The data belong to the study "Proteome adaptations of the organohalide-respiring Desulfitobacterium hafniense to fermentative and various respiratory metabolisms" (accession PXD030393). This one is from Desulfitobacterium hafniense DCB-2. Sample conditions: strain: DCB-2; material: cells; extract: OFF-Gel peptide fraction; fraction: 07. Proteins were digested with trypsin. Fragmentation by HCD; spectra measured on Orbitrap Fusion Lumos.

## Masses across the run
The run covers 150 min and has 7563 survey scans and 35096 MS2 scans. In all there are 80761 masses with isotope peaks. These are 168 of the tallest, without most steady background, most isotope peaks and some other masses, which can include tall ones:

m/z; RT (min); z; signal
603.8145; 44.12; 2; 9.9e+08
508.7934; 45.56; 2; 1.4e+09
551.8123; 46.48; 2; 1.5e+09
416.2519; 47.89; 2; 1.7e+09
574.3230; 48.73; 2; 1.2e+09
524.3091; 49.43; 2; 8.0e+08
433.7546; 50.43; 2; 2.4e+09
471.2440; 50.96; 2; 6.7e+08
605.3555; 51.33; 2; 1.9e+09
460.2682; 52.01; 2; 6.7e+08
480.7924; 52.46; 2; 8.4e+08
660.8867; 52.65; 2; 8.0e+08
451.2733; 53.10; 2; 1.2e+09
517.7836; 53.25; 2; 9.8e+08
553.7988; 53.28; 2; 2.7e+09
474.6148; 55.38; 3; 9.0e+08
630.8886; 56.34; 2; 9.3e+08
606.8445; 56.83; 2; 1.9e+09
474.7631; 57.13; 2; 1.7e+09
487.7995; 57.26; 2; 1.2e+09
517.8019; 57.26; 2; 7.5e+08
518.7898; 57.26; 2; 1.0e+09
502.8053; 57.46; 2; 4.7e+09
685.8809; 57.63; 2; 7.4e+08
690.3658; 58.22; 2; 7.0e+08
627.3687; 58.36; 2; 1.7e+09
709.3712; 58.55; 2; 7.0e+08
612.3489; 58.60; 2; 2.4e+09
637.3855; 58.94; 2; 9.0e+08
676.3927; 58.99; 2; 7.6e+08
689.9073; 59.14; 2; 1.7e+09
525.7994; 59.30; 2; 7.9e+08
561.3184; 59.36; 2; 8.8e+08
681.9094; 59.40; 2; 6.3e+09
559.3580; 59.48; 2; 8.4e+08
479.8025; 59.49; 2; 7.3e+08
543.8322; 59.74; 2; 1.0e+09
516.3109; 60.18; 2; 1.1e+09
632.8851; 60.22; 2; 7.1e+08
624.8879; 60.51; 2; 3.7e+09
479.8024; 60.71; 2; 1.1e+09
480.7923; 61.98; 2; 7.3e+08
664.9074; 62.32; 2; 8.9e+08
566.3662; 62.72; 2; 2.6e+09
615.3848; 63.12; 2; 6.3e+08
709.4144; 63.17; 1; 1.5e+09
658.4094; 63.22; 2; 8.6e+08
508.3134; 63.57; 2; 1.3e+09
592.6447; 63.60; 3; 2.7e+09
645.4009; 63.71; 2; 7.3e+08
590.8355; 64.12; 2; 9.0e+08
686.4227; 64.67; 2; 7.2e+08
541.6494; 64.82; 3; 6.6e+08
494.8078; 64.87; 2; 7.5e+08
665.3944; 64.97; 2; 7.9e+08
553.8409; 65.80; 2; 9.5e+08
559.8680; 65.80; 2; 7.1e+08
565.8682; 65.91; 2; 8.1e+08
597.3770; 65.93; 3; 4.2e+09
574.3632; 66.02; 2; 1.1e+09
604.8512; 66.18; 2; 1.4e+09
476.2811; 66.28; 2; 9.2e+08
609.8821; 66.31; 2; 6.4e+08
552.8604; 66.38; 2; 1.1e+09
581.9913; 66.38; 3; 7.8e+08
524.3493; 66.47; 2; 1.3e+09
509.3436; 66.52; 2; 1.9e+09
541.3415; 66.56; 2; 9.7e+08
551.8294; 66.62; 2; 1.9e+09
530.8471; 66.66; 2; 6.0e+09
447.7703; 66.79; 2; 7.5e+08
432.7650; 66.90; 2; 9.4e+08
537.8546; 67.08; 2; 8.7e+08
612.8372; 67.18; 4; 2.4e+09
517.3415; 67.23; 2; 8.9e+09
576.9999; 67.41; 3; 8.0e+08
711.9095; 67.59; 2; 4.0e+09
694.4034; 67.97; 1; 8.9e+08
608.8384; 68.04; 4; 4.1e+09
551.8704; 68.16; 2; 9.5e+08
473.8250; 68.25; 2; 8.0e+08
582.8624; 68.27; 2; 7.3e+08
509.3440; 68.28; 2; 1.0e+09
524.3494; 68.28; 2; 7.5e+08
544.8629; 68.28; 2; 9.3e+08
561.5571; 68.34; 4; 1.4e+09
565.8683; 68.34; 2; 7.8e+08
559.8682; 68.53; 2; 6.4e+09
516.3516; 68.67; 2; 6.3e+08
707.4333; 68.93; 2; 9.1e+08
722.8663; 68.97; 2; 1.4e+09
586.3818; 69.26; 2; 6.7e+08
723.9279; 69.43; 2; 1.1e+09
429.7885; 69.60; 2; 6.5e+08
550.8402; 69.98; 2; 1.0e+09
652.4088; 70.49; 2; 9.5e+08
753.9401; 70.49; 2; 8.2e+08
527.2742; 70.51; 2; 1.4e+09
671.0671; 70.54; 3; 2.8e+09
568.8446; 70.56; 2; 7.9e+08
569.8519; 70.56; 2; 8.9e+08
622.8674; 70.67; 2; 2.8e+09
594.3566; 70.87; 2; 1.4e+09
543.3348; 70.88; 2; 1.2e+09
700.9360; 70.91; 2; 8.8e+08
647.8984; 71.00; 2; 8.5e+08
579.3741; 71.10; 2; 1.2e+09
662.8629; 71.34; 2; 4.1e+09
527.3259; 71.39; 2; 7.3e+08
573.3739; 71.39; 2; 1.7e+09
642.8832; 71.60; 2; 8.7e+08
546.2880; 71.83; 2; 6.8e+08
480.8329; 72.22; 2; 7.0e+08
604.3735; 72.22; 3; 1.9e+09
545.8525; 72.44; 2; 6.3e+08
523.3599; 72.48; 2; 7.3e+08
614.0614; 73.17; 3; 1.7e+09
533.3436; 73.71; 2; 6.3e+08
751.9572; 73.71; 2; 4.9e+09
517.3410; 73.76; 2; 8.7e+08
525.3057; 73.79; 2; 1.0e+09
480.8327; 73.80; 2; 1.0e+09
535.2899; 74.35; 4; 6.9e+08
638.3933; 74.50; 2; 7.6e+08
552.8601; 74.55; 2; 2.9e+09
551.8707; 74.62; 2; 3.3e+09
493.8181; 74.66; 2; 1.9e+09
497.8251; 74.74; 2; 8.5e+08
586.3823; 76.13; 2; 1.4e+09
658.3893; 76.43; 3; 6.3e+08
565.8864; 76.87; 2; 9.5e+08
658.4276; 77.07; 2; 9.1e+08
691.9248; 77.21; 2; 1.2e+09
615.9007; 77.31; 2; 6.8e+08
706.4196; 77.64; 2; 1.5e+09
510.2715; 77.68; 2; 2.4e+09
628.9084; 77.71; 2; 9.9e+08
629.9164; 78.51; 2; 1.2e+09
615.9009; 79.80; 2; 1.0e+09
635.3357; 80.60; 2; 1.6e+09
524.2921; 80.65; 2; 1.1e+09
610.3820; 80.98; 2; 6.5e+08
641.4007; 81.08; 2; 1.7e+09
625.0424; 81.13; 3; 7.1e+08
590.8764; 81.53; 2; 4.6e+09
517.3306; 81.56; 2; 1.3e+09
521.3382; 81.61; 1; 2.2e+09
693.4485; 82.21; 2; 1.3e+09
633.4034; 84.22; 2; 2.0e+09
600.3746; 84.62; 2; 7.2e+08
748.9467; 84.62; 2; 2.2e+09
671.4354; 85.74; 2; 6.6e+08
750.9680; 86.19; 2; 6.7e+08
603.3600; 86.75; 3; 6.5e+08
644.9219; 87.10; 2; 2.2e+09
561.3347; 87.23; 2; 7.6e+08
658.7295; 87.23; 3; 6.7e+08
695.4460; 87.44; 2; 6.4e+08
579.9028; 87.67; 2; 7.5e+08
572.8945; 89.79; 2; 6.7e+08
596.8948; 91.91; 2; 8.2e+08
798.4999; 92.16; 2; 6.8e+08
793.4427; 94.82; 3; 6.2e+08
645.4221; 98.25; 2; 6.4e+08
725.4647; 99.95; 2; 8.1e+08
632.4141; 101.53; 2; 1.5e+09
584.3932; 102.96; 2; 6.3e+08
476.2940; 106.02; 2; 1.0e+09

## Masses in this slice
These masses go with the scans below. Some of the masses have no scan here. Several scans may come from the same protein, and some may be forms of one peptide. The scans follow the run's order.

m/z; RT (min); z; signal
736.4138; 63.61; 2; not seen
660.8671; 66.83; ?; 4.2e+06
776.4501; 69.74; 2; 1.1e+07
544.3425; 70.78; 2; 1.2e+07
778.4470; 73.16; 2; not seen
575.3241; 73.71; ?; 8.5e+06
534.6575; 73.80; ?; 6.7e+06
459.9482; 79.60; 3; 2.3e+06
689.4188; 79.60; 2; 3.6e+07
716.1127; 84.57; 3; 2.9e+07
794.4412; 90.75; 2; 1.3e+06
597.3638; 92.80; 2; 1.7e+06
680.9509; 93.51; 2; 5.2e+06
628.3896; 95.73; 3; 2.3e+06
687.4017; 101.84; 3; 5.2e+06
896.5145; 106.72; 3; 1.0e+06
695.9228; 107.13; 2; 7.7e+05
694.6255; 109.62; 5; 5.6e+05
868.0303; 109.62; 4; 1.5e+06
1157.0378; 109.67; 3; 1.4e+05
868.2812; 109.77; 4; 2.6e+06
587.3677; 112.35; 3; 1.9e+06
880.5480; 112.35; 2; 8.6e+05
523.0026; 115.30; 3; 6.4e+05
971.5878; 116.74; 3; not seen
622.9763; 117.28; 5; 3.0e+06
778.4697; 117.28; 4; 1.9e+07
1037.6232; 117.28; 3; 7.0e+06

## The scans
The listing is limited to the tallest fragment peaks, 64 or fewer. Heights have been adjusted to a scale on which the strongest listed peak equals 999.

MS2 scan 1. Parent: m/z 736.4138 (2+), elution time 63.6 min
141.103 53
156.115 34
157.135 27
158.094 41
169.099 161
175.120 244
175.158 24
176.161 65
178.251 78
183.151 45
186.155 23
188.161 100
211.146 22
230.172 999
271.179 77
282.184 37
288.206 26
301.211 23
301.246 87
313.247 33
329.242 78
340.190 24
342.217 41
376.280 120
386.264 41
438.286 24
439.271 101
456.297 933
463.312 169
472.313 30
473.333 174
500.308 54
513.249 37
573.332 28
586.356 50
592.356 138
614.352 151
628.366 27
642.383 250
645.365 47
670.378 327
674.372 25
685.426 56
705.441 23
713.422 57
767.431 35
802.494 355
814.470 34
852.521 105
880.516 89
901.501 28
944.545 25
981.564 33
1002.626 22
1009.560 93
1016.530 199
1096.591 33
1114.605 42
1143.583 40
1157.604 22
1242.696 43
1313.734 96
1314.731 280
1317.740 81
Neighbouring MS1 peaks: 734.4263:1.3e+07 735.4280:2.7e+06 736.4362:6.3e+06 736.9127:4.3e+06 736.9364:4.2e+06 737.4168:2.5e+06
Annotation: {"158.094": "y1-NH3", "175.120": "y1", "230.172": "cleaved tag", "271.179": "y2-NH3", "282.184": "internal PAI", "288.206": "y2", "301.246": "a1", "329.242": "b1", "342.217": "y3-NH3", "386.264": "b2", "438.286": "y4-H2O", "439.271": "y4-NH3", "456.297": "y4", "472.313": "a3", "500.308": "b3", "586.356": "a4", "614.352": "b4", "685.426": "a5", "713.422": "b5", "814.470": "b6", "901.501": "b7", "1016.530": "b8", "1143.583": "y11"}
Best hit: [TMT6plex]-VGNNVTSDPAIR, 99%

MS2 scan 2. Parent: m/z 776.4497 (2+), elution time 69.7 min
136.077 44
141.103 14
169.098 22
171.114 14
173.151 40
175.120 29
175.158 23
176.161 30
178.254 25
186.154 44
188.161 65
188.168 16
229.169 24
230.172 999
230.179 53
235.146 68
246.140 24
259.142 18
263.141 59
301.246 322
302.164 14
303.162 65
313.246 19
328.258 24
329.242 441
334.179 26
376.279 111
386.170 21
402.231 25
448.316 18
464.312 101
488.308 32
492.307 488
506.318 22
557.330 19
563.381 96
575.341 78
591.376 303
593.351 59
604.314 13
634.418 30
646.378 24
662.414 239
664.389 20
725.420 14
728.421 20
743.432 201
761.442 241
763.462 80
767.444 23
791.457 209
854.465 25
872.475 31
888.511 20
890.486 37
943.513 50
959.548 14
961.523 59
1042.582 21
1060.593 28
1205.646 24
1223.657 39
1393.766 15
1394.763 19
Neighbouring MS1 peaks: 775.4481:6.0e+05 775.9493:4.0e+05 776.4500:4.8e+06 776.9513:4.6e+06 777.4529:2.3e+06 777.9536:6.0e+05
Annotation: -
Best hit: none found

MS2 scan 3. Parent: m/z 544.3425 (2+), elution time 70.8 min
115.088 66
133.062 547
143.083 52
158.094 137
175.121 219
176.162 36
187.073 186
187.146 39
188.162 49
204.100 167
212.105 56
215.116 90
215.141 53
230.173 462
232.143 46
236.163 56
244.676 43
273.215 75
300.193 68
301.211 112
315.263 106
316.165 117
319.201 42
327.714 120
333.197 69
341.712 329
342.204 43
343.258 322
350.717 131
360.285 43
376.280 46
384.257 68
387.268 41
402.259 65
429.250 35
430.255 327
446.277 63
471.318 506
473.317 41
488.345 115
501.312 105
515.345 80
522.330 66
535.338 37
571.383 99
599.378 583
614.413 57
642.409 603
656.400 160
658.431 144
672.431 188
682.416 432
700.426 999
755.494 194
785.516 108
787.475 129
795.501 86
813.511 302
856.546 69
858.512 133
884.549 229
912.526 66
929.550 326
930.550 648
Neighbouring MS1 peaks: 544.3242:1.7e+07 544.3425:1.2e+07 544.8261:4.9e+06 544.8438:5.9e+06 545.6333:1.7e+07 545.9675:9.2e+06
Annotation: {"158.094": "y1-NH3", "175.121": "y1", "215.116": "y2-NH3", "230.173": "cleaved tag", "232.143": "y2", "273.215": "a1", "301.211": "b1", "316.165": "y3-NH3", "342.204": "internal EIV", "402.259": "a2", "429.250": "y4-NH3", "430.255": "b2", "446.277": "y4", "515.345": "a3", "535.338": "precursor-H2O(2+)", "614.413": "a4", "642.409": "b4", "658.431": "y6", "755.494": "b5", "787.475": "y7", "856.546": "b6"}
Best hit: [TMT6plex]-AEIVITGR, 80%; alternatively another sequence or form, 20%

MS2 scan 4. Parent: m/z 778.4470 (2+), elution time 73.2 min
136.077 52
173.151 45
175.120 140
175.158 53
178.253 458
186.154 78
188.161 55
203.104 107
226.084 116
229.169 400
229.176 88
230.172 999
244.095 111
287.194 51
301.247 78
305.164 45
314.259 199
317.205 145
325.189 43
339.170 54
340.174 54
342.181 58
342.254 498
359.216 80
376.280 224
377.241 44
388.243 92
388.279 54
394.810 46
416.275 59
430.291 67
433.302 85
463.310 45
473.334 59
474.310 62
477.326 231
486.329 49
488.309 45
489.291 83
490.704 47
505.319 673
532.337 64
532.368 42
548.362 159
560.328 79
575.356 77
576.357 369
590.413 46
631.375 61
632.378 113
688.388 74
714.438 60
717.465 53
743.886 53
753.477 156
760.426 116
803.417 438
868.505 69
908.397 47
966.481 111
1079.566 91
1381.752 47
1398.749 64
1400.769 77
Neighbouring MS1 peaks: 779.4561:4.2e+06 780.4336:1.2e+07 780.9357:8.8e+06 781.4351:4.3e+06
Annotation: {"136.077": "imm Y", "230.172": "cleaved tag", "287.194": "b1", "376.280": "y1", "388.243": "b2", "477.326": "y2", "489.291": "b3", "532.337": "a4", "560.328": "b4", "590.413": "y3", "688.388": "b5", "753.477": "y4", "803.417": "b6", "868.505": "y5", "966.481": "b7", "1079.566": "b8"}
Best hit: [TMT6plex]-GTTAQDYLTK[TMT6plex], 99%

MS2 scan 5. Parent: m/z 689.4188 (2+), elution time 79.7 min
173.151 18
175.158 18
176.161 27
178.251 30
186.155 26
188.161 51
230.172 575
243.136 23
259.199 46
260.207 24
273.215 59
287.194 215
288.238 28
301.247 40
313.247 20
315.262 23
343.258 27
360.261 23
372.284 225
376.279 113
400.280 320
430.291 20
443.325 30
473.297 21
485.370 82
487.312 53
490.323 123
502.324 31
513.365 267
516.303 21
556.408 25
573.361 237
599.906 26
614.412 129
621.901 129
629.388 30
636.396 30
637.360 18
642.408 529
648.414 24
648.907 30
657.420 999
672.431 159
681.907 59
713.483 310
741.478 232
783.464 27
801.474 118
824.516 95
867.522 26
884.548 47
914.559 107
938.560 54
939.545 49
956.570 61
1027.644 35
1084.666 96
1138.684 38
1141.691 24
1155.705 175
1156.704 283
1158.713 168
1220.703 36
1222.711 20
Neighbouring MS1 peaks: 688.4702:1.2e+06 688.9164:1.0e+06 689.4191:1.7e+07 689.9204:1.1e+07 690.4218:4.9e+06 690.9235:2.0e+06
Annotation: {"230.172": "cleaved tag", "259.199": "a1", "287.194": "b1", "372.284": "a2", "376.279": "y1", "400.280": "b2", "473.297": "y2-NH3", "485.370": "a3", "490.323": "y2", "513.365": "b3", "573.361": "y3-CH4SO", "614.412": "a4", "637.360": "y3", "642.408": "b4", "657.420": "precursor-CH4SO(2+)", "672.431": "y4-CH4SO", "713.483": "a5", "741.478": "b5", "801.474": "y5-CH4SO", "824.516": "b6-CH4SO", "914.559": "y6-CH4SO", "938.560": "b7-CH4SO", "1027.644": "y7-CH4SO"}
Best hit: [TMT6plex]-GLLEVM[Oxidation]NK[TMT6plex], 99%

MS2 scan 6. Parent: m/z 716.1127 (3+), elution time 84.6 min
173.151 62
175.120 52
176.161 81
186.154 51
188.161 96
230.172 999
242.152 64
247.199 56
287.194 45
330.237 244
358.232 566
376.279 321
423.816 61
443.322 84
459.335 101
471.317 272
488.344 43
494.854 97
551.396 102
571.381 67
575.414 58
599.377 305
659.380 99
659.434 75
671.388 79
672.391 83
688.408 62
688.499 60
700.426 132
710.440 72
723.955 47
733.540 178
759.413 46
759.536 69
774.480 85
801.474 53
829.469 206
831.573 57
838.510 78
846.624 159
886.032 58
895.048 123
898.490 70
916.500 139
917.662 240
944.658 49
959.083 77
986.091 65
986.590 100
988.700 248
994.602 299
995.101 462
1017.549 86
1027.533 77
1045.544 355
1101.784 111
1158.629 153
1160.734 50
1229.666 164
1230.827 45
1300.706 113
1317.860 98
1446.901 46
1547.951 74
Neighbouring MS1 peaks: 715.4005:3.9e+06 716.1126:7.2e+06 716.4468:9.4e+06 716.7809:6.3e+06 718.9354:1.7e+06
Annotation: {"230.172": "cleaved tag", "242.152": "internal LQ", "330.237": "a1", "358.232": "b1", "376.279": "y1", "423.816": "y3(2+)", "443.322": "a2", "459.335": "y4(2+)", "471.317": "b2", "494.854": "y5(2+)", "551.396": "y6(2+)", "571.381": "a3", "599.377": "b3", "659.434": "y8(2+)", "700.426": "b4", "710.440": "precursor-NH3(3+)", "723.955": "y9(2+)", "733.540": "y2", "774.480": "y10(2+)", "801.474": "a5", "829.469": "b5", "838.510": "y11(2+)", "846.624": "y3", "886.032": "b12(2+)", "895.048": "y12(2+)", "898.490": "b6-H2O", "916.500": "b6", "917.662": "y4", "988.700": "y5", "1017.549": "a7", "1027.533": "b7-H2O", "1045.544": "b7", "1101.784": "y6", "1158.629": "b8", "1229.666": "b9", "1230.827": "y7", "1300.706": "b10", "1317.860": "y8", "1446.901": "y9", "1547.951": "y10"}
Best hit: [TMT6plex]-QLQTESELAALK[TMT6plex]K[TMT6plex], 99%

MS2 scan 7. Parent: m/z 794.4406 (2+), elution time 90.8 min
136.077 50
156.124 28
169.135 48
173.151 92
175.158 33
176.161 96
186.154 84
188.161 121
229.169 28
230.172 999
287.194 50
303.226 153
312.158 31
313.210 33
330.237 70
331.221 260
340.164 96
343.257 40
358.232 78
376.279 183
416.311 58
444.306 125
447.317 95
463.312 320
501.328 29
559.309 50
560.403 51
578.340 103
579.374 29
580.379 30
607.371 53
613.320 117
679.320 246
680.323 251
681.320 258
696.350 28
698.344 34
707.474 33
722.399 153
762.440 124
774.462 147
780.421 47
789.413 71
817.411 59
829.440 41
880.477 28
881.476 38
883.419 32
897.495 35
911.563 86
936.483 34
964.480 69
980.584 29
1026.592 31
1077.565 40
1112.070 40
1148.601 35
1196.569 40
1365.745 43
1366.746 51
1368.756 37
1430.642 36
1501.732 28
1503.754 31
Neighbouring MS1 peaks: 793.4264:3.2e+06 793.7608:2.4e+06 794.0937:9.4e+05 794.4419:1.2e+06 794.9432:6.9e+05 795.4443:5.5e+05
Annotation: {"230.172": "cleaved tag", "330.237": "a1", "358.232": "b1", "376.279": "y1", "447.317": "y2", "560.403": "y3", "613.320": "b4-CH4SO", "707.474": "y4", "762.440": "precursor-CH4SO(2+)", "817.411": "b6-CH4SO", "911.563": "y6", "964.480": "b7-CH4SO", "1026.592": "y7", "1077.565": "b8-CH4SO", "1148.601": "b9-CH4SO"}
Best hit: [TMT6plex]-QGM[Oxidation]DGFFLAK[TMT6plex], 90%

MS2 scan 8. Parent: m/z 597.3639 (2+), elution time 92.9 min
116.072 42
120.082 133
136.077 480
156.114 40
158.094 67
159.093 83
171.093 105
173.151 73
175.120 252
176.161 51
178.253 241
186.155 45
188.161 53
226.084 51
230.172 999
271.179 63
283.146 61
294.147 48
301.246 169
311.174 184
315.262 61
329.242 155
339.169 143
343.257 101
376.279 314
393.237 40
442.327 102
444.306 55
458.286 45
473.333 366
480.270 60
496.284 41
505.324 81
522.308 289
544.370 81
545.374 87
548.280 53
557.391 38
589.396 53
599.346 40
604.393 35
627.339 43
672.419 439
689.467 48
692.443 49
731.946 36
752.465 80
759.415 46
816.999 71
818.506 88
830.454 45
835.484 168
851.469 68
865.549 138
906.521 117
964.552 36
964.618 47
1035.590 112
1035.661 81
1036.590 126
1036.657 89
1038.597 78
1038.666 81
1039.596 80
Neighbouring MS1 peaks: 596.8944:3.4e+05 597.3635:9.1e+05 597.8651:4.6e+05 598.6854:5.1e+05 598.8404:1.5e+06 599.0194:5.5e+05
Annotation: {"136.077": "imm Y", "158.094": "y1-NH3", "175.120": "y1", "230.172": "cleaved tag", "271.179": "y2-NH3", "315.262": "a1", "343.257": "b1", "444.306": "b2", "522.308": "y4", "557.391": "b3", "672.419": "b4", "835.484": "b5", "851.469": "y7", "906.521": "b6"}
Best hit: [TMT6plex]-LTLDYALR, 99%

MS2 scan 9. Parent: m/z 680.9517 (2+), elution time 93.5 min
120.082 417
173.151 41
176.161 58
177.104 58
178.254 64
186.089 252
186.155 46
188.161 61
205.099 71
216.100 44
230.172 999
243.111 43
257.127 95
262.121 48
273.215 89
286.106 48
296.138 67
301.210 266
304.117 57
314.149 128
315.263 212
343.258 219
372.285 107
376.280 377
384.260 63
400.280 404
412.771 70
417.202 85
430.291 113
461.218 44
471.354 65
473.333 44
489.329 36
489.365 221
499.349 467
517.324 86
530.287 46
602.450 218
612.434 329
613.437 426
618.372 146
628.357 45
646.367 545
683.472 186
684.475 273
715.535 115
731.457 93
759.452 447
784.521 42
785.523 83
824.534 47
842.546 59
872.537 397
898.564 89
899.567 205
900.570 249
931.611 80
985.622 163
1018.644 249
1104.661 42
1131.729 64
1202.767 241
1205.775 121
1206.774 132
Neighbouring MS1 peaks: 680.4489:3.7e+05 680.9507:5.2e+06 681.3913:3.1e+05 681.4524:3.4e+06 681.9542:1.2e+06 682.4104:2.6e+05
Annotation: {"230.172": "cleaved tag", "286.106": "internal SSE-H2O", "304.117": "internal SSE", "315.263": "a1", "343.258": "b1", "376.280": "y1", "417.202": "internal SSEI", "430.291": "b2", "471.354": "y2-H2O", "489.329": "a3", "489.365": "y2", "517.324": "b3", "602.450": "y3", "618.372": "a4", "628.357": "b4-H2O", "646.367": "b4", "715.535": "y4", "731.457": "a5", "759.452": "b5", "872.537": "b6", "931.611": "y6", "985.622": "b7", "1018.644": "y7"}
Best hit: [TMT6plex]-ISSEILIK[TMT6plex], 99%

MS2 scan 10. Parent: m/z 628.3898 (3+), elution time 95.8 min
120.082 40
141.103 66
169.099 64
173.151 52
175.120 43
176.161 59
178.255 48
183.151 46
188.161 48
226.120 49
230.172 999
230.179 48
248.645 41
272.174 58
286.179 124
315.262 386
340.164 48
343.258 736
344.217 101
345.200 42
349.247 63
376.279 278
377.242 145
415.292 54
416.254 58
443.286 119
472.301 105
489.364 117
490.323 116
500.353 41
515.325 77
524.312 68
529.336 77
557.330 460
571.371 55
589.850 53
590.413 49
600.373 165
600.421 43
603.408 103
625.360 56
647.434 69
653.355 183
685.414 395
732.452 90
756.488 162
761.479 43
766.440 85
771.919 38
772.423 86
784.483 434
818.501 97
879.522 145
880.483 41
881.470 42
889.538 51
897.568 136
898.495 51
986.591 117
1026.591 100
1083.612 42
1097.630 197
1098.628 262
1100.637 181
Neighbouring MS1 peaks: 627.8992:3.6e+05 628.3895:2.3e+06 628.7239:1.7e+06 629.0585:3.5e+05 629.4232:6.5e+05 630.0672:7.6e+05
Annotation: {"226.120": "internal PAG", "230.172": "cleaved tag", "315.262": "a1", "340.164": "internal PAGN", "343.258": "b1", "376.279": "y1", "472.301": "b2", "489.364": "y2", "571.371": "b3", "590.413": "y3", "647.434": "y4", "685.414": "b5", "756.488": "a6", "761.479": "y5", "784.483": "b6", "818.501": "y6", "889.538": "y7", "897.568": "b7", "986.591": "y8"}
Best hit: [TMT6plex]-IEVGGVIPAGNGTLK[TMT6plex], 99%

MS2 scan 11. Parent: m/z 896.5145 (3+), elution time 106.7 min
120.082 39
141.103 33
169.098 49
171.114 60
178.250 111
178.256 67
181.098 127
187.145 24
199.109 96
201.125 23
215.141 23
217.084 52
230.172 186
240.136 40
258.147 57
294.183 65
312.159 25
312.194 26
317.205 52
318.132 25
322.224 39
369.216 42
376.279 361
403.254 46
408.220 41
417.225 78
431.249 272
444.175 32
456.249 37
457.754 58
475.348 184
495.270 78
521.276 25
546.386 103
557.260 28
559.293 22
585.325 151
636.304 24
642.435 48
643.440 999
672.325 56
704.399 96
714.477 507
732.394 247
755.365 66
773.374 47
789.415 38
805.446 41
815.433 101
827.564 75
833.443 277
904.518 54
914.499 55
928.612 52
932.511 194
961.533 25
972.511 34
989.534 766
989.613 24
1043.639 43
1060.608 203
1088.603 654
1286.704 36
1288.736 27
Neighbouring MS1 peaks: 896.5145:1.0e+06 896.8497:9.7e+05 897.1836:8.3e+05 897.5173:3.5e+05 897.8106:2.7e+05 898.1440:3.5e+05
Annotation: {"120.082": "imm F", "141.103": "internal AP-CO", "169.098": "internal AP", "171.114": "internal LG", "181.098": "internal PT-H2O", "187.145": "internal TL-CO", "199.109": "internal PT", "201.125": "internal TV", "215.141": "internal TL", "217.084": "internal TD", "230.172": "cleaved tag", "240.136": "internal APA", "258.147": "internal TVG", "294.183": "internal PTL-H2O", "312.194": "internal PTL", "317.205": "b1", "318.132": "internal TDT", "322.224": "y4(2+)", "369.216": "internal PTLG", "376.279": "y1", "403.254": "a2", "431.249": "b2", "456.249": "internal PTLGS", "475.348": "y2", "546.386": "y3", "559.293": "internal PGFTVG", "585.325": "b4", "643.440": "y4", "704.399": "a5", "714.477": "y5", "732.394": "b5", "805.446": "a6", "815.433": "b6-H2O", "827.564": "y6", "833.443": "b6", "904.518": "a7", "914.499": "b7-H2O", "928.612": "y7", "932.511": "b7", "961.533": "a8", "972.511": "b8-NH3", "989.534": "b8", "1043.639": "y8", "1060.608": "a9", "1088.603": "b9", "1286.704": "b11", "1288.736": "y11"}
Best hit: [TMT6plex]-SNPGFTVGVPTLGSTDTIAPAVK[TMT6plex], 99%

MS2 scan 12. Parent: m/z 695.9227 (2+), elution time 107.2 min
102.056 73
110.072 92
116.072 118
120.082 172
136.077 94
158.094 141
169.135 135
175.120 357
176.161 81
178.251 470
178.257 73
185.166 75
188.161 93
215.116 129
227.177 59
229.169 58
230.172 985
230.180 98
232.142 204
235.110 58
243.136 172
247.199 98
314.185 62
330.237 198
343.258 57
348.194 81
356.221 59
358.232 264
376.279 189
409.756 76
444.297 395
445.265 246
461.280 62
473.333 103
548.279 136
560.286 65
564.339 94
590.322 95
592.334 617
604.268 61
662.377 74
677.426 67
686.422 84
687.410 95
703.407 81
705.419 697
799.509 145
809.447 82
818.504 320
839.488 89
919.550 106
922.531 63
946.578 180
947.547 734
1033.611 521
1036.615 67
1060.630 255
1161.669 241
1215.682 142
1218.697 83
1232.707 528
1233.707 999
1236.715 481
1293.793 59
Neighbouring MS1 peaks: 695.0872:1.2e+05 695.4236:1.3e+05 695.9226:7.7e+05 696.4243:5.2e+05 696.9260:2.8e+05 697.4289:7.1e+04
Annotation: {"102.056": "imm E", "120.082": "imm F", "158.094": "y1-NH3", "175.120": "y1", "215.116": "y2-NH3", "227.177": "internal II", "230.172": "cleaved tag", "232.142": "y2", "235.110": "internal SF", "243.136": "internal IE", "314.185": "y3-NH3", "330.237": "a1", "348.194": "internal SFI", "356.221": "internal IIE", "358.232": "b1", "444.297": "y4", "445.265": "b2", "461.280": "internal SFII", "564.339": "a3", "592.334": "b3", "677.426": "a4", "686.422": "y6", "687.410": "precursor-NH3(2+)", "705.419": "b4", "799.509": "y7", "818.504": "b5", "919.550": "a6", "946.578": "y8", "947.547": "b6", "1033.611": "y9", "1060.630": "b7"}
Best hit: [TMT6plex]-QSFIIELVGR, 99%

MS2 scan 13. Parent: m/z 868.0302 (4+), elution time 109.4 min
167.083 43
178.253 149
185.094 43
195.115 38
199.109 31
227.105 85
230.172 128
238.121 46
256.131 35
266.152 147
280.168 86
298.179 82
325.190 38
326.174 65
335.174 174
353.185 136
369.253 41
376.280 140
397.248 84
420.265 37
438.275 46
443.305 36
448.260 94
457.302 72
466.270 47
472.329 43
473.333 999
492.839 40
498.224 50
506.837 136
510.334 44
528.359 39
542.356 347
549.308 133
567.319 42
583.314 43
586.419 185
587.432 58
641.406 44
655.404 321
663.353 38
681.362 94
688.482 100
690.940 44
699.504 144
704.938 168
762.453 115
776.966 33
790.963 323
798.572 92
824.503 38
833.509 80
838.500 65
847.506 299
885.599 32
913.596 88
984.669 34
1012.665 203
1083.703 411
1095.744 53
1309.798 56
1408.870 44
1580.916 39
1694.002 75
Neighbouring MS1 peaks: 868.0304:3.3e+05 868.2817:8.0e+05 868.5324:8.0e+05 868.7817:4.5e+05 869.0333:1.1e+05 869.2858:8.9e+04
Annotation: {"167.083": "internal PS-H2O", "185.094": "internal PS", "195.115": "internal PP", "199.109": "internal TP", "227.105": "internal PE", "230.172": "cleaved tag", "238.121": "internal TPG-H2O", "256.131": "internal TPG", "266.152": "internal PPA", "280.168": "internal PSL-H2O", "298.179": "internal PSL", "325.190": "internal PGAV", "326.174": "internal PEV", "353.185": "internal PPAS", "376.280": "y1", "397.248": "internal PSLV", "457.302": "b5(2+)", "466.270": "internal PPASI", "473.333": "y2", "498.224": "internal PEVN[Deamidated]G", "506.837": "b6(2+)", "510.334": "internal PSLVI", "542.356": "b7(2+)", "567.319": "internal PPASIT", "586.419": "y3", "587.432": "b1", "655.404": "b9(2+)", "688.482": "b2", "699.504": "y4", "704.938": "b10(2+)", "762.453": "b11(2+)", "790.963": "b12(2+)", "798.572": "y5", "838.500": "b13-H2O(2+)", "847.506": "b13(2+)", "885.599": "a5", "913.596": "b5", "984.669": "a6", "1012.665": "b6", "1083.703": "b7", "1095.744": "y8", "1309.798": "b9", "1408.870": "b10", "1580.916": "b12", "1694.002": "b13"}
Best hit: [TMT6plex]-K[TMT6plex]TPGAVAPEVN[Deamidated]GLPPASITNPSLVIIPK[TMT6plex], 99%

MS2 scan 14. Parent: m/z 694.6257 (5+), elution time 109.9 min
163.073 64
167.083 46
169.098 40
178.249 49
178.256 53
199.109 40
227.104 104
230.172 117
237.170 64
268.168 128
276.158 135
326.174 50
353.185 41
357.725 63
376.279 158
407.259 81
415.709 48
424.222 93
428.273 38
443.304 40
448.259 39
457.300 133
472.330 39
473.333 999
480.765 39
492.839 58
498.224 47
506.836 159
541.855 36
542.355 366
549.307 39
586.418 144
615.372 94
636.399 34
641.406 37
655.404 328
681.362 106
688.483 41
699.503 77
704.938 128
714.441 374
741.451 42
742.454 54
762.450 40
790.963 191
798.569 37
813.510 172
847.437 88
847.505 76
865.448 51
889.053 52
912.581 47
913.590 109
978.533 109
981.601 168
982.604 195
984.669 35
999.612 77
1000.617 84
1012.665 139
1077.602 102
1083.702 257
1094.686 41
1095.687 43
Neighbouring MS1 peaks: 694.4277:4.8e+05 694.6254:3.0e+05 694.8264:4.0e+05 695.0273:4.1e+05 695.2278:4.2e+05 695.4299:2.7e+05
Same neutral mass as scan 13, in a different charge state. Shared peaks include that scan's b11(2+), b12(2+), b13(2+), y1, y2, y3, y4 and y5.
Annotation: {"169.098": "internal AP", "199.109": "internal TP", "227.104": "internal PE", "230.172": "cleaved tag", "237.170": "y2(2+)", "268.168": "internal VAP", "326.174": "internal PEV", "353.185": "internal PPAS", "376.279": "y1", "457.300": "b5(2+)", "473.333": "y2", "498.224": "internal PEVN[Deamidated]G", "506.836": "b6(2+)", "542.355": "b7(2+)", "586.418": "y3", "655.404": "b9(2+)", "688.483": "b2", "699.503": "y4", "704.938": "b10(2+)", "762.450": "b11(2+)", "790.963": "b12(2+)", "798.569": "y5", "847.505": "b13(2+)", "913.590": "b5", "984.669": "a6", "1012.665": "b6", "1083.702": "b7"}
Best hit: [TMT6plex]-K[TMT6plex]TPGAVAPEVN[Deamidated]GLPPASITNPSLVIIPK[TMT6plex], 98%

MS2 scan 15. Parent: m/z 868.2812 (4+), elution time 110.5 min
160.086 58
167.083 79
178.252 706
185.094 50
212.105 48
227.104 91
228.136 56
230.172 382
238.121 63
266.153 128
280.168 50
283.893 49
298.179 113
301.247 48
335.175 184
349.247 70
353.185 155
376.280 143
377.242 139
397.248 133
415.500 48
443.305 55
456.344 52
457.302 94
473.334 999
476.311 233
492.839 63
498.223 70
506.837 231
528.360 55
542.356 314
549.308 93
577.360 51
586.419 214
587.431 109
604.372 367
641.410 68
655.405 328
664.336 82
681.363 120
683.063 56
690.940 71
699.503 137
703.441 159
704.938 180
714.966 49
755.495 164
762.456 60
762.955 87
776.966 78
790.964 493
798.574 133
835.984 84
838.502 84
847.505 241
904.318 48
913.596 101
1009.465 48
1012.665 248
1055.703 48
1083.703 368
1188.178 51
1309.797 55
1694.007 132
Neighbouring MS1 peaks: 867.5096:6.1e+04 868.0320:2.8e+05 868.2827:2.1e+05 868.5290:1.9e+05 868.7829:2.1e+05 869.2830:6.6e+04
Annotation: {"167.083": "internal PS-H2O", "185.094": "internal PS", "212.105": "internal NP", "227.104": "internal PE", "228.136": "internal GAV", "230.172": "cleaved tag", "266.153": "internal PPA", "280.168": "internal PSL-H2O", "298.179": "internal PSL", "353.185": "internal PPAS", "376.280": "y1", "397.248": "internal PSLV", "457.302": "b5(2+)", "473.334": "y2", "498.223": "internal PEVN[Deamidated]G", "506.837": "b6(2+)", "542.356": "b7(2+)", "586.419": "y3", "587.431": "b1", "655.405": "b9(2+)", "699.503": "y4", "704.938": "b10(2+)", "762.456": "b11(2+)", "762.955": "b11(2+) isotope", "790.964": "b12(2+)", "798.574": "y5", "838.502": "b13-H2O(2+)", "847.505": "b13(2+)", "913.596": "b5", "1012.665": "b6", "1055.703": "a7", "1083.703": "b7", "1309.797": "b9", "1694.007": "b13"}
Best hit: [TMT6plex]-K[TMT6plex]TPGAVAPEVN[Deamidated]GLPPASITNPSLVIIPK[TMT6plex] at M+1, 90%

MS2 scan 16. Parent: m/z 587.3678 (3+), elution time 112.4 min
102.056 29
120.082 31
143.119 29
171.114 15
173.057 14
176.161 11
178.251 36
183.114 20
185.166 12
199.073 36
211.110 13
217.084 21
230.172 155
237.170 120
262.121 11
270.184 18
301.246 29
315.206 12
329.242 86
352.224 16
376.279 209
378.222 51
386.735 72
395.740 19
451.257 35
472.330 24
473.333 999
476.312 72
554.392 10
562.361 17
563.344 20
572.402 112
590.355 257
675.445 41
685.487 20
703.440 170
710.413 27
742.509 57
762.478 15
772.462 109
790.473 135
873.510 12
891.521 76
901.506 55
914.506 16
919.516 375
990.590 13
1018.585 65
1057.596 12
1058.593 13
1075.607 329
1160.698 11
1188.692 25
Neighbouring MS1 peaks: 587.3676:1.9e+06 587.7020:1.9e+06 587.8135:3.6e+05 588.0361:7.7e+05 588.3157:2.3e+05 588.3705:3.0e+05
Annotation: {"102.056": "imm E", "120.082": "imm F", "143.119": "internal GI-CO", "171.114": "internal GI", "199.073": "internal SE-H2O", "217.084": "internal SE", "230.172": "cleaved tag", "237.170": "y2(2+)", "262.121": "internal FN", "270.184": "internal VGI", "301.246": "a1", "329.242": "b1", "376.279": "y1", "473.333": "y2", "476.312": "b2", "554.392": "y3-H2O", "562.361": "a3", "572.402": "y3", "590.355": "b3", "675.445": "a4", "685.487": "y4", "703.440": "b4", "742.509": "y5", "762.478": "a5", "772.462": "b5-H2O", "790.473": "b5", "891.521": "a6", "901.506": "b6-H2O", "919.516": "b6", "990.590": "a7", "1018.585": "b7", "1057.596": "b8-H2O", "1058.593": "b8-H2O isotope", "1075.607": "b8", "1160.698": "a9", "1188.692": "b9"}
Best hit: [TMT6plex]-VFNLSEVGIVPK[TMT6plex], 99%

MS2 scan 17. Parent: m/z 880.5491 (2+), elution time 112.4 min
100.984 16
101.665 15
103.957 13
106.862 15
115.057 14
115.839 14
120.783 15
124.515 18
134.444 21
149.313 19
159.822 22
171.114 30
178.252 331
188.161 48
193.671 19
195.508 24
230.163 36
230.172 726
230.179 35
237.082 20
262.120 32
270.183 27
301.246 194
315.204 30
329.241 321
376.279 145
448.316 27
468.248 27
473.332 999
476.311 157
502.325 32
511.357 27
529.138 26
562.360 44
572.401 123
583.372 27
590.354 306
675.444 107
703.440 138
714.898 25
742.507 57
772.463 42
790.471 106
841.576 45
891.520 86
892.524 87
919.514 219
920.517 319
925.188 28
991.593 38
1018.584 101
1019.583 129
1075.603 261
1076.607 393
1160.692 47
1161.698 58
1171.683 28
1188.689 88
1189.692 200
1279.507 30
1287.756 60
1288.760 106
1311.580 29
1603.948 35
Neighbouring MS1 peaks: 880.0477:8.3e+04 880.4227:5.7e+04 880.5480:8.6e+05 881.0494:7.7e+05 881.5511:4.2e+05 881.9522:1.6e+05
The same neutral mass as scan 16, at another charge and at about the same time. Shared peaks include that scan's b6, b7, b8, b9, y1, y2, y3 and y5.
Annotation: {"171.114": "internal GI", "230.172": "cleaved tag", "262.120": "internal FN", "270.183": "internal VGI", "301.246": "a1", "329.241": "b1", "376.279": "y1", "448.316": "a2", "473.332": "y2", "476.311": "b2", "562.360": "a3", "572.401": "y3", "590.354": "b3", "675.444": "a4", "703.440": "b4", "742.507": "y5", "772.463": "b5-H2O", "790.471": "b5", "841.576": "y6", "891.520": "a6", "892.524": "a6 isotope", "919.514": "b6", "1018.584": "b7", "1019.583": "b7 isotope", "1075.603": "b8", "1160.692": "a9", "1161.698": "a9 isotope", "1188.689": "b9", "1287.756": "b10"}
Best hit: [TMT6plex]-VFNLSEVGIVPK[TMT6plex], 99%

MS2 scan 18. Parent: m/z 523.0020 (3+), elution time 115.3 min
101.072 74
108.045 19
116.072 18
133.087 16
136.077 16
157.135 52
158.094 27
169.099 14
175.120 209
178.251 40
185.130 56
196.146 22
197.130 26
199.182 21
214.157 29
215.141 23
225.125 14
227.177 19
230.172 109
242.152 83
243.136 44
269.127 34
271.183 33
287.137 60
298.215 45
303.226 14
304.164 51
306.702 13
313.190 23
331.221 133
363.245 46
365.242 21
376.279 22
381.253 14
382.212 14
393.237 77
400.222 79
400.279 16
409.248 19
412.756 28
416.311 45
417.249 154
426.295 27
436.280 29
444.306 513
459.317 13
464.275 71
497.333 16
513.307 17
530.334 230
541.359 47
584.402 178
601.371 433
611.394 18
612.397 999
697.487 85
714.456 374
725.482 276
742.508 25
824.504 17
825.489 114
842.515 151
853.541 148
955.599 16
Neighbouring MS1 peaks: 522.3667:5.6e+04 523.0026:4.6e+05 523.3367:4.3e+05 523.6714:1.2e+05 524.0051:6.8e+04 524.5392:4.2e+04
Annotation: {"101.072": "imm Q", "157.135": "internal AL-CO", "158.094": "y1-NH3", "169.099": "internal PA", "175.120": "y1", "185.130": "internal AL", "199.182": "internal IL-CO", "214.157": "internal LQ-CO", "215.141": "internal LE-CO", "225.125": "internal LE-H2O", "227.177": "internal IL", "230.172": "cleaved tag", "242.152": "internal LQ", "243.136": "internal LE", "287.137": "y2-NH3", "298.215": "internal LAI", "303.226": "a1", "304.164": "y2", "313.190": "internal ALQ", "331.221": "b1", "400.222": "y3-NH3", "412.756": "y7-H2O(2+)", "416.311": "a2", "417.249": "y3", "426.295": "b2-H2O", "444.306": "b2", "513.307": "y4-NH3", "530.334": "y4", "541.359": "b3", "584.402": "a4", "601.371": "y5", "612.397": "b4", "697.487": "a5", "714.456": "y6", "725.482": "b5", "824.504": "y7-H2O", "825.489": "y7-NH3", "842.515": "y7", "853.541": "b6", "955.599": "y8"}
Best hit: [TMT6plex]-TLPALQLAILER, 99%

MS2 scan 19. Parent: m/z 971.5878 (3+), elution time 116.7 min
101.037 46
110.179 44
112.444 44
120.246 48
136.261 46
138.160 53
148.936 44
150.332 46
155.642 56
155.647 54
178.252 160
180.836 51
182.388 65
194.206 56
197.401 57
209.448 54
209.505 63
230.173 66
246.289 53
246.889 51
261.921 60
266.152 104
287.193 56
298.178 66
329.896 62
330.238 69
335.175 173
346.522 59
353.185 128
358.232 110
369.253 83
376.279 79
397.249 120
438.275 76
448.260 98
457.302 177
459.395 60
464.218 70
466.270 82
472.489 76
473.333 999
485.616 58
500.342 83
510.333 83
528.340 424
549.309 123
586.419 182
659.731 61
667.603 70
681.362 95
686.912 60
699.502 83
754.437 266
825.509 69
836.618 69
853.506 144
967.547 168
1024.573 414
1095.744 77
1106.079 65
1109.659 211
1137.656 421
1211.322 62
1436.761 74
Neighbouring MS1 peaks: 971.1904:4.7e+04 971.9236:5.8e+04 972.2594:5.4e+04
Compared with scan 13, the neutral mass is about 556.35 Da lighter. Shared peaks include scan 13's y1, y2, y3, y4 and y8. Shifted by that mass: that scan's b12 to 1024.573 (b9 here), b13 to 1137.656 (b10 here).
Annotation: {"230.173": "cleaved tag", "266.152": "internal PPA", "287.193": "b1", "298.178": "internal PSL", "330.238": "a2", "353.185": "internal PPAS", "358.232": "b2", "376.279": "y1", "397.249": "internal PSLV", "457.302": "b3", "466.270": "internal PPASI", "473.333": "y2", "500.342": "a4", "510.333": "b4-H2O", "528.340": "b4", "586.419": "y3", "699.502": "y4", "754.437": "b6", "825.509": "a7", "853.506": "b7", "967.547": "b8", "1024.573": "b9", "1095.744": "y8", "1109.659": "a10", "1137.656": "b10"}
Best hit: [TMT6plex]-GAVAPEVNGLPPASITNPSLVIIPK[TMT6plex], 99%

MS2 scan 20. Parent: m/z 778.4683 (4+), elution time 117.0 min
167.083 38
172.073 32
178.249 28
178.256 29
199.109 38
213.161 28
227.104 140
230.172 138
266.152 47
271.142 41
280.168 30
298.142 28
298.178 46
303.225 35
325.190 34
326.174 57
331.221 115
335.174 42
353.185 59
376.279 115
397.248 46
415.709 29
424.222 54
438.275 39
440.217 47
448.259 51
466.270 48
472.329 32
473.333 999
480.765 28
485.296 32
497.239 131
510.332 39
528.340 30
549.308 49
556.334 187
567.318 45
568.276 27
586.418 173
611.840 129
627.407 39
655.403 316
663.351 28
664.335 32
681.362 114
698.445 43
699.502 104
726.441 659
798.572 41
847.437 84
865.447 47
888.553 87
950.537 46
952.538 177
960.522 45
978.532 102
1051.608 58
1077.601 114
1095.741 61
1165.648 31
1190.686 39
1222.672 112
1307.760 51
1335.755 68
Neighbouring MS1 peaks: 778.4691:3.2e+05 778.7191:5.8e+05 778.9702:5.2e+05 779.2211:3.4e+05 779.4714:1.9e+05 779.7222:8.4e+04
Relative to scan 19, this peptide measures about 198.10 Da heavier. Recurring here: scan 19's y1, y2, y3, y4 and y8. Moved by the same mass: scan 19's b1 to 485.296 (b3 here), b2 to 556.334 (b4 here), b3 to 655.403 (b5 here), b4 to 726.441 (b6 here), b6 to 952.538 (b8 here).
Annotation: {"172.073": "internal NG", "199.109": "internal PE-CO", "213.161": "internal LV", "227.104": "internal PE", "230.172": "cleaved tag", "266.152": "internal PPA", "271.142": "internal VNG", "280.168": "internal PSL-H2O", "298.142": "internal APE", "298.178": "internal PSL", "303.225": "a1", "325.190": "internal PGAV", "326.174": "internal PEV", "331.221": "b1", "353.185": "internal PPAS", "376.279": "y1", "397.248": "internal PSLV", "440.217": "internal PEVN", "466.270": "internal PPASI", "473.333": "y2", "485.296": "b3", "497.239": "internal PEVNG", "510.332": "internal PSLVI", "528.340": "a4", "556.334": "b4", "567.318": "internal PPASIT", "586.418": "y3", "627.407": "a5", "655.403": "b5", "698.445": "a6", "699.502": "y4", "726.441": "b6", "798.572": "y5", "888.553": "y15(2+)", "952.538": "b8", "1051.608": "b9", "1095.741": "y8", "1165.648": "b10", "1222.672": "b11", "1307.760": "a12", "1335.755": "b12"}
Best hit: [TMT6plex]-TPGAVAPEVNGLPPASITNPSLVIIPK[TMT6plex], 99%

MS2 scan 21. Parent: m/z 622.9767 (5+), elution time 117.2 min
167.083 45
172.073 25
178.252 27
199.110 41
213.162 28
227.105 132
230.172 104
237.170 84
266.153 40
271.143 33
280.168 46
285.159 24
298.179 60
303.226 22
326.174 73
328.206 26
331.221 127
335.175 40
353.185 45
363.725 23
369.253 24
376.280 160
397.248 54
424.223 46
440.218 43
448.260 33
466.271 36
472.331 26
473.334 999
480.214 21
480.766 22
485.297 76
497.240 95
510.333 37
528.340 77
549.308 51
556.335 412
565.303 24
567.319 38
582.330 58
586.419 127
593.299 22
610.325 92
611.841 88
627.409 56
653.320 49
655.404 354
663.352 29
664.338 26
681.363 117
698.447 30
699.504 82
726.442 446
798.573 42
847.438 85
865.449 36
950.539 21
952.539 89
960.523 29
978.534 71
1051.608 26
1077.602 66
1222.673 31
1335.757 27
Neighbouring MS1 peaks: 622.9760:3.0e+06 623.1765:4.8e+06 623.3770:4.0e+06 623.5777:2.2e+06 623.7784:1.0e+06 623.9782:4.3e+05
Same neutral mass as scan 20, in a different charge state and at about the same time. Shared peaks include scan 20's b9, b11, b12, y1, y2, y3, y4 and y5.
Annotation: {"172.073": "internal NG", "199.110": "internal PE-CO", "213.162": "internal LV", "227.105": "internal PE", "230.172": "cleaved tag", "237.170": "y2(2+)", "266.153": "internal PPA", "271.143": "internal VNG", "280.168": "internal PSL-H2O", "285.159": "internal NGL", "298.179": "internal PSL", "303.226": "a1", "326.174": "internal PEV", "331.221": "b1", "353.185": "internal PPAS", "376.280": "y1", "397.248": "internal PSLV", "440.218": "internal PEVN", "466.271": "internal PPASI", "473.334": "y2", "485.297": "b3", "497.240": "internal PEVNG", "510.333": "internal PSLVI", "528.340": "a4", "556.335": "b4", "567.319": "internal PPASIT", "586.419": "y3", "610.325": "internal PEVNGL", "627.409": "a5", "655.404": "b5", "698.447": "a6", "699.504": "y4", "726.442": "b6", "798.573": "y5", "952.539": "b8", "1051.608": "b9", "1222.673": "b11", "1335.757": "b12"}
Best hit: [TMT6plex]-TPGAVAPEVNGLPPASITNPSLVIIPK[TMT6plex], 99%

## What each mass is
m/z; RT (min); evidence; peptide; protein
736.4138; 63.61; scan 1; [TMT6plex]-VGNNVTSDPAIR; Extracellular solute-binding protein family 5 (B8FV68)
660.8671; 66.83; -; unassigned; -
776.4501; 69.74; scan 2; unassigned; -
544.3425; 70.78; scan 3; [TMT6plex]-AEIVITGR (uncertain); Extracellular solute-binding protein family 5 (B8FV68), if the peptide is right
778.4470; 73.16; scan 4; [TMT6plex]-GTTAQDYLTK[TMT6plex]; Extracellular solute-binding protein family 3 (B8FWT5)
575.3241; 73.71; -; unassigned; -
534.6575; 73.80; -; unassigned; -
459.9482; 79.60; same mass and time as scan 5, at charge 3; [TMT6plex]-GLLEVM[Oxidation]NK[TMT6plex]; Uncharacterized protein (B8FTS3)
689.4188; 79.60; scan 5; [TMT6plex]-GLLEVM[Oxidation]NK[TMT6plex]; Uncharacterized protein (B8FTS3)
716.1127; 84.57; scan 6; [TMT6plex]-QLQTESELAALK[TMT6plex]K[TMT6plex]; Uncharacterized protein (B8FTS3)
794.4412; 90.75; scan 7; [TMT6plex]-QGM[Oxidation]DGFFLAK[TMT6plex]; 16S rRNA (cytosine(967)-C(5))-methyltransferase (B8FS79)
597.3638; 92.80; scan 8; [TMT6plex]-LTLDYALR; 16S rRNA (cytosine(967)-C(5))-methyltransferase (B8FS79)
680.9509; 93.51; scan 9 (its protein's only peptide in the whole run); [TMT6plex]-ISSEILIK[TMT6plex]; fdhD (rests on one peptide)
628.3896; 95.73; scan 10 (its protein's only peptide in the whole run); [TMT6plex]-IEVGGVIPAGNGTLK[TMT6plex]; Beta-lactamase domain protein (B8FWM9) (rests on one peptide)
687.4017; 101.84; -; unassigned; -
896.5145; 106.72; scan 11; [TMT6plex]-SNPGFTVGVPTLGSTDTIAPAVK[TMT6plex]; Extracellular solute-binding protein family 3 (B8FWT5)
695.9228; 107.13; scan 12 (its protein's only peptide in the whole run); [TMT6plex]-QSFIIELVGR; Major facilitator superfamily MFS_1 (B8FZZ9) (rests on one peptide)
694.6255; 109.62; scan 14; [TMT6plex]-K[TMT6plex]TPGAVAPEVN[Deamidated]GLPPASITNPSLVIIPK[TMT6plex]; 4Fe-4S ferredoxin iron-sulfur binding domain protein (B8G2M8)
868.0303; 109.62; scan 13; [TMT6plex]-K[TMT6plex]TPGAVAPEVN[Deamidated]GLPPASITNPSLVIIPK[TMT6plex]; 4Fe-4S ferredoxin iron-sulfur binding domain protein (B8G2M8)
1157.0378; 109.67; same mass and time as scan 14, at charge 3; [TMT6plex]-K[TMT6plex]TPGAVAPEVN[Deamidated]GLPPASITNPSLVIIPK[TMT6plex]; 4Fe-4S ferredoxin iron-sulfur binding domain protein (B8G2M8)
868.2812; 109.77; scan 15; [TMT6plex]-K[TMT6plex]TPGAVAPEVN[Deamidated]GLPPASITNPSLVIIPK[TMT6plex] at M+1; 4Fe-4S ferredoxin iron-sulfur binding domain protein (B8G2M8)
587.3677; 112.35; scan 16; [TMT6plex]-VFNLSEVGIVPK[TMT6plex]; Extracellular solute-binding protein family 5 (B8FV68)
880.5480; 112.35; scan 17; [TMT6plex]-VFNLSEVGIVPK[TMT6plex]; Extracellular solute-binding protein family 5 (B8FV68)
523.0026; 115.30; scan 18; [TMT6plex]-TLPALQLAILER; 16S rRNA (cytosine(967)-C(5))-methyltransferase (B8FS79)
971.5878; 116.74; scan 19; [TMT6plex]-GAVAPEVNGLPPASITNPSLVIIPK[TMT6plex]; 4Fe-4S ferredoxin iron-sulfur binding domain protein (B8G2M8)
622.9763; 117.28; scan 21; [TMT6plex]-TPGAVAPEVNGLPPASITNPSLVIIPK[TMT6plex]; 4Fe-4S ferredoxin iron-sulfur binding domain protein (B8G2M8)
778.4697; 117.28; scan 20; [TMT6plex]-TPGAVAPEVNGLPPASITNPSLVIIPK[TMT6plex]; 4Fe-4S ferredoxin iron-sulfur binding domain protein (B8G2M8)
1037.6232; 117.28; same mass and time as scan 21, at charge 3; [TMT6plex]-TPGAVAPEVNGLPPASITNPSLVIIPK[TMT6plex]; 4Fe-4S ferredoxin iron-sulfur binding domain protein (B8G2M8)

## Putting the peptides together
- Scans 1, 16 and 17: 2 peptides of Extracellular solute-binding protein family 5 (Dhaf_2550, B8FV68). These scans cover residues 157-168 and 279-290 of its 523 residues. Scan 3 may belong here too.
- Scans 4 and 11: 2 peptides of Extracellular solute-binding protein family 3 (Dhaf_4582, B8FWT5). These scans cover residues 174-183 and 224-246 of its 297 residues.
- Scans 5 and 6: 2 peptides of Uncharacterized protein (Dhaf_4157, B8FTS3). These scans cover residues 157-164 and 187-199 of its 201 residues.
- Scans 7, 8 and 18: 3 peptides of 16S rRNA (cytosine(967)-C(5))-methyltransferase (Dhaf_3851, B8FS79). These scans cover residues 56-63, 356-367 and 438-447 of its 453 residues.
- Scans 13, 14, 15, 19, 20 and 21: 3 peptides of 4Fe-4S ferredoxin iron-sulfur binding domain protein (Dhaf_3360, B8G2M8). These scans cover residues 196-223 of its 224 residues.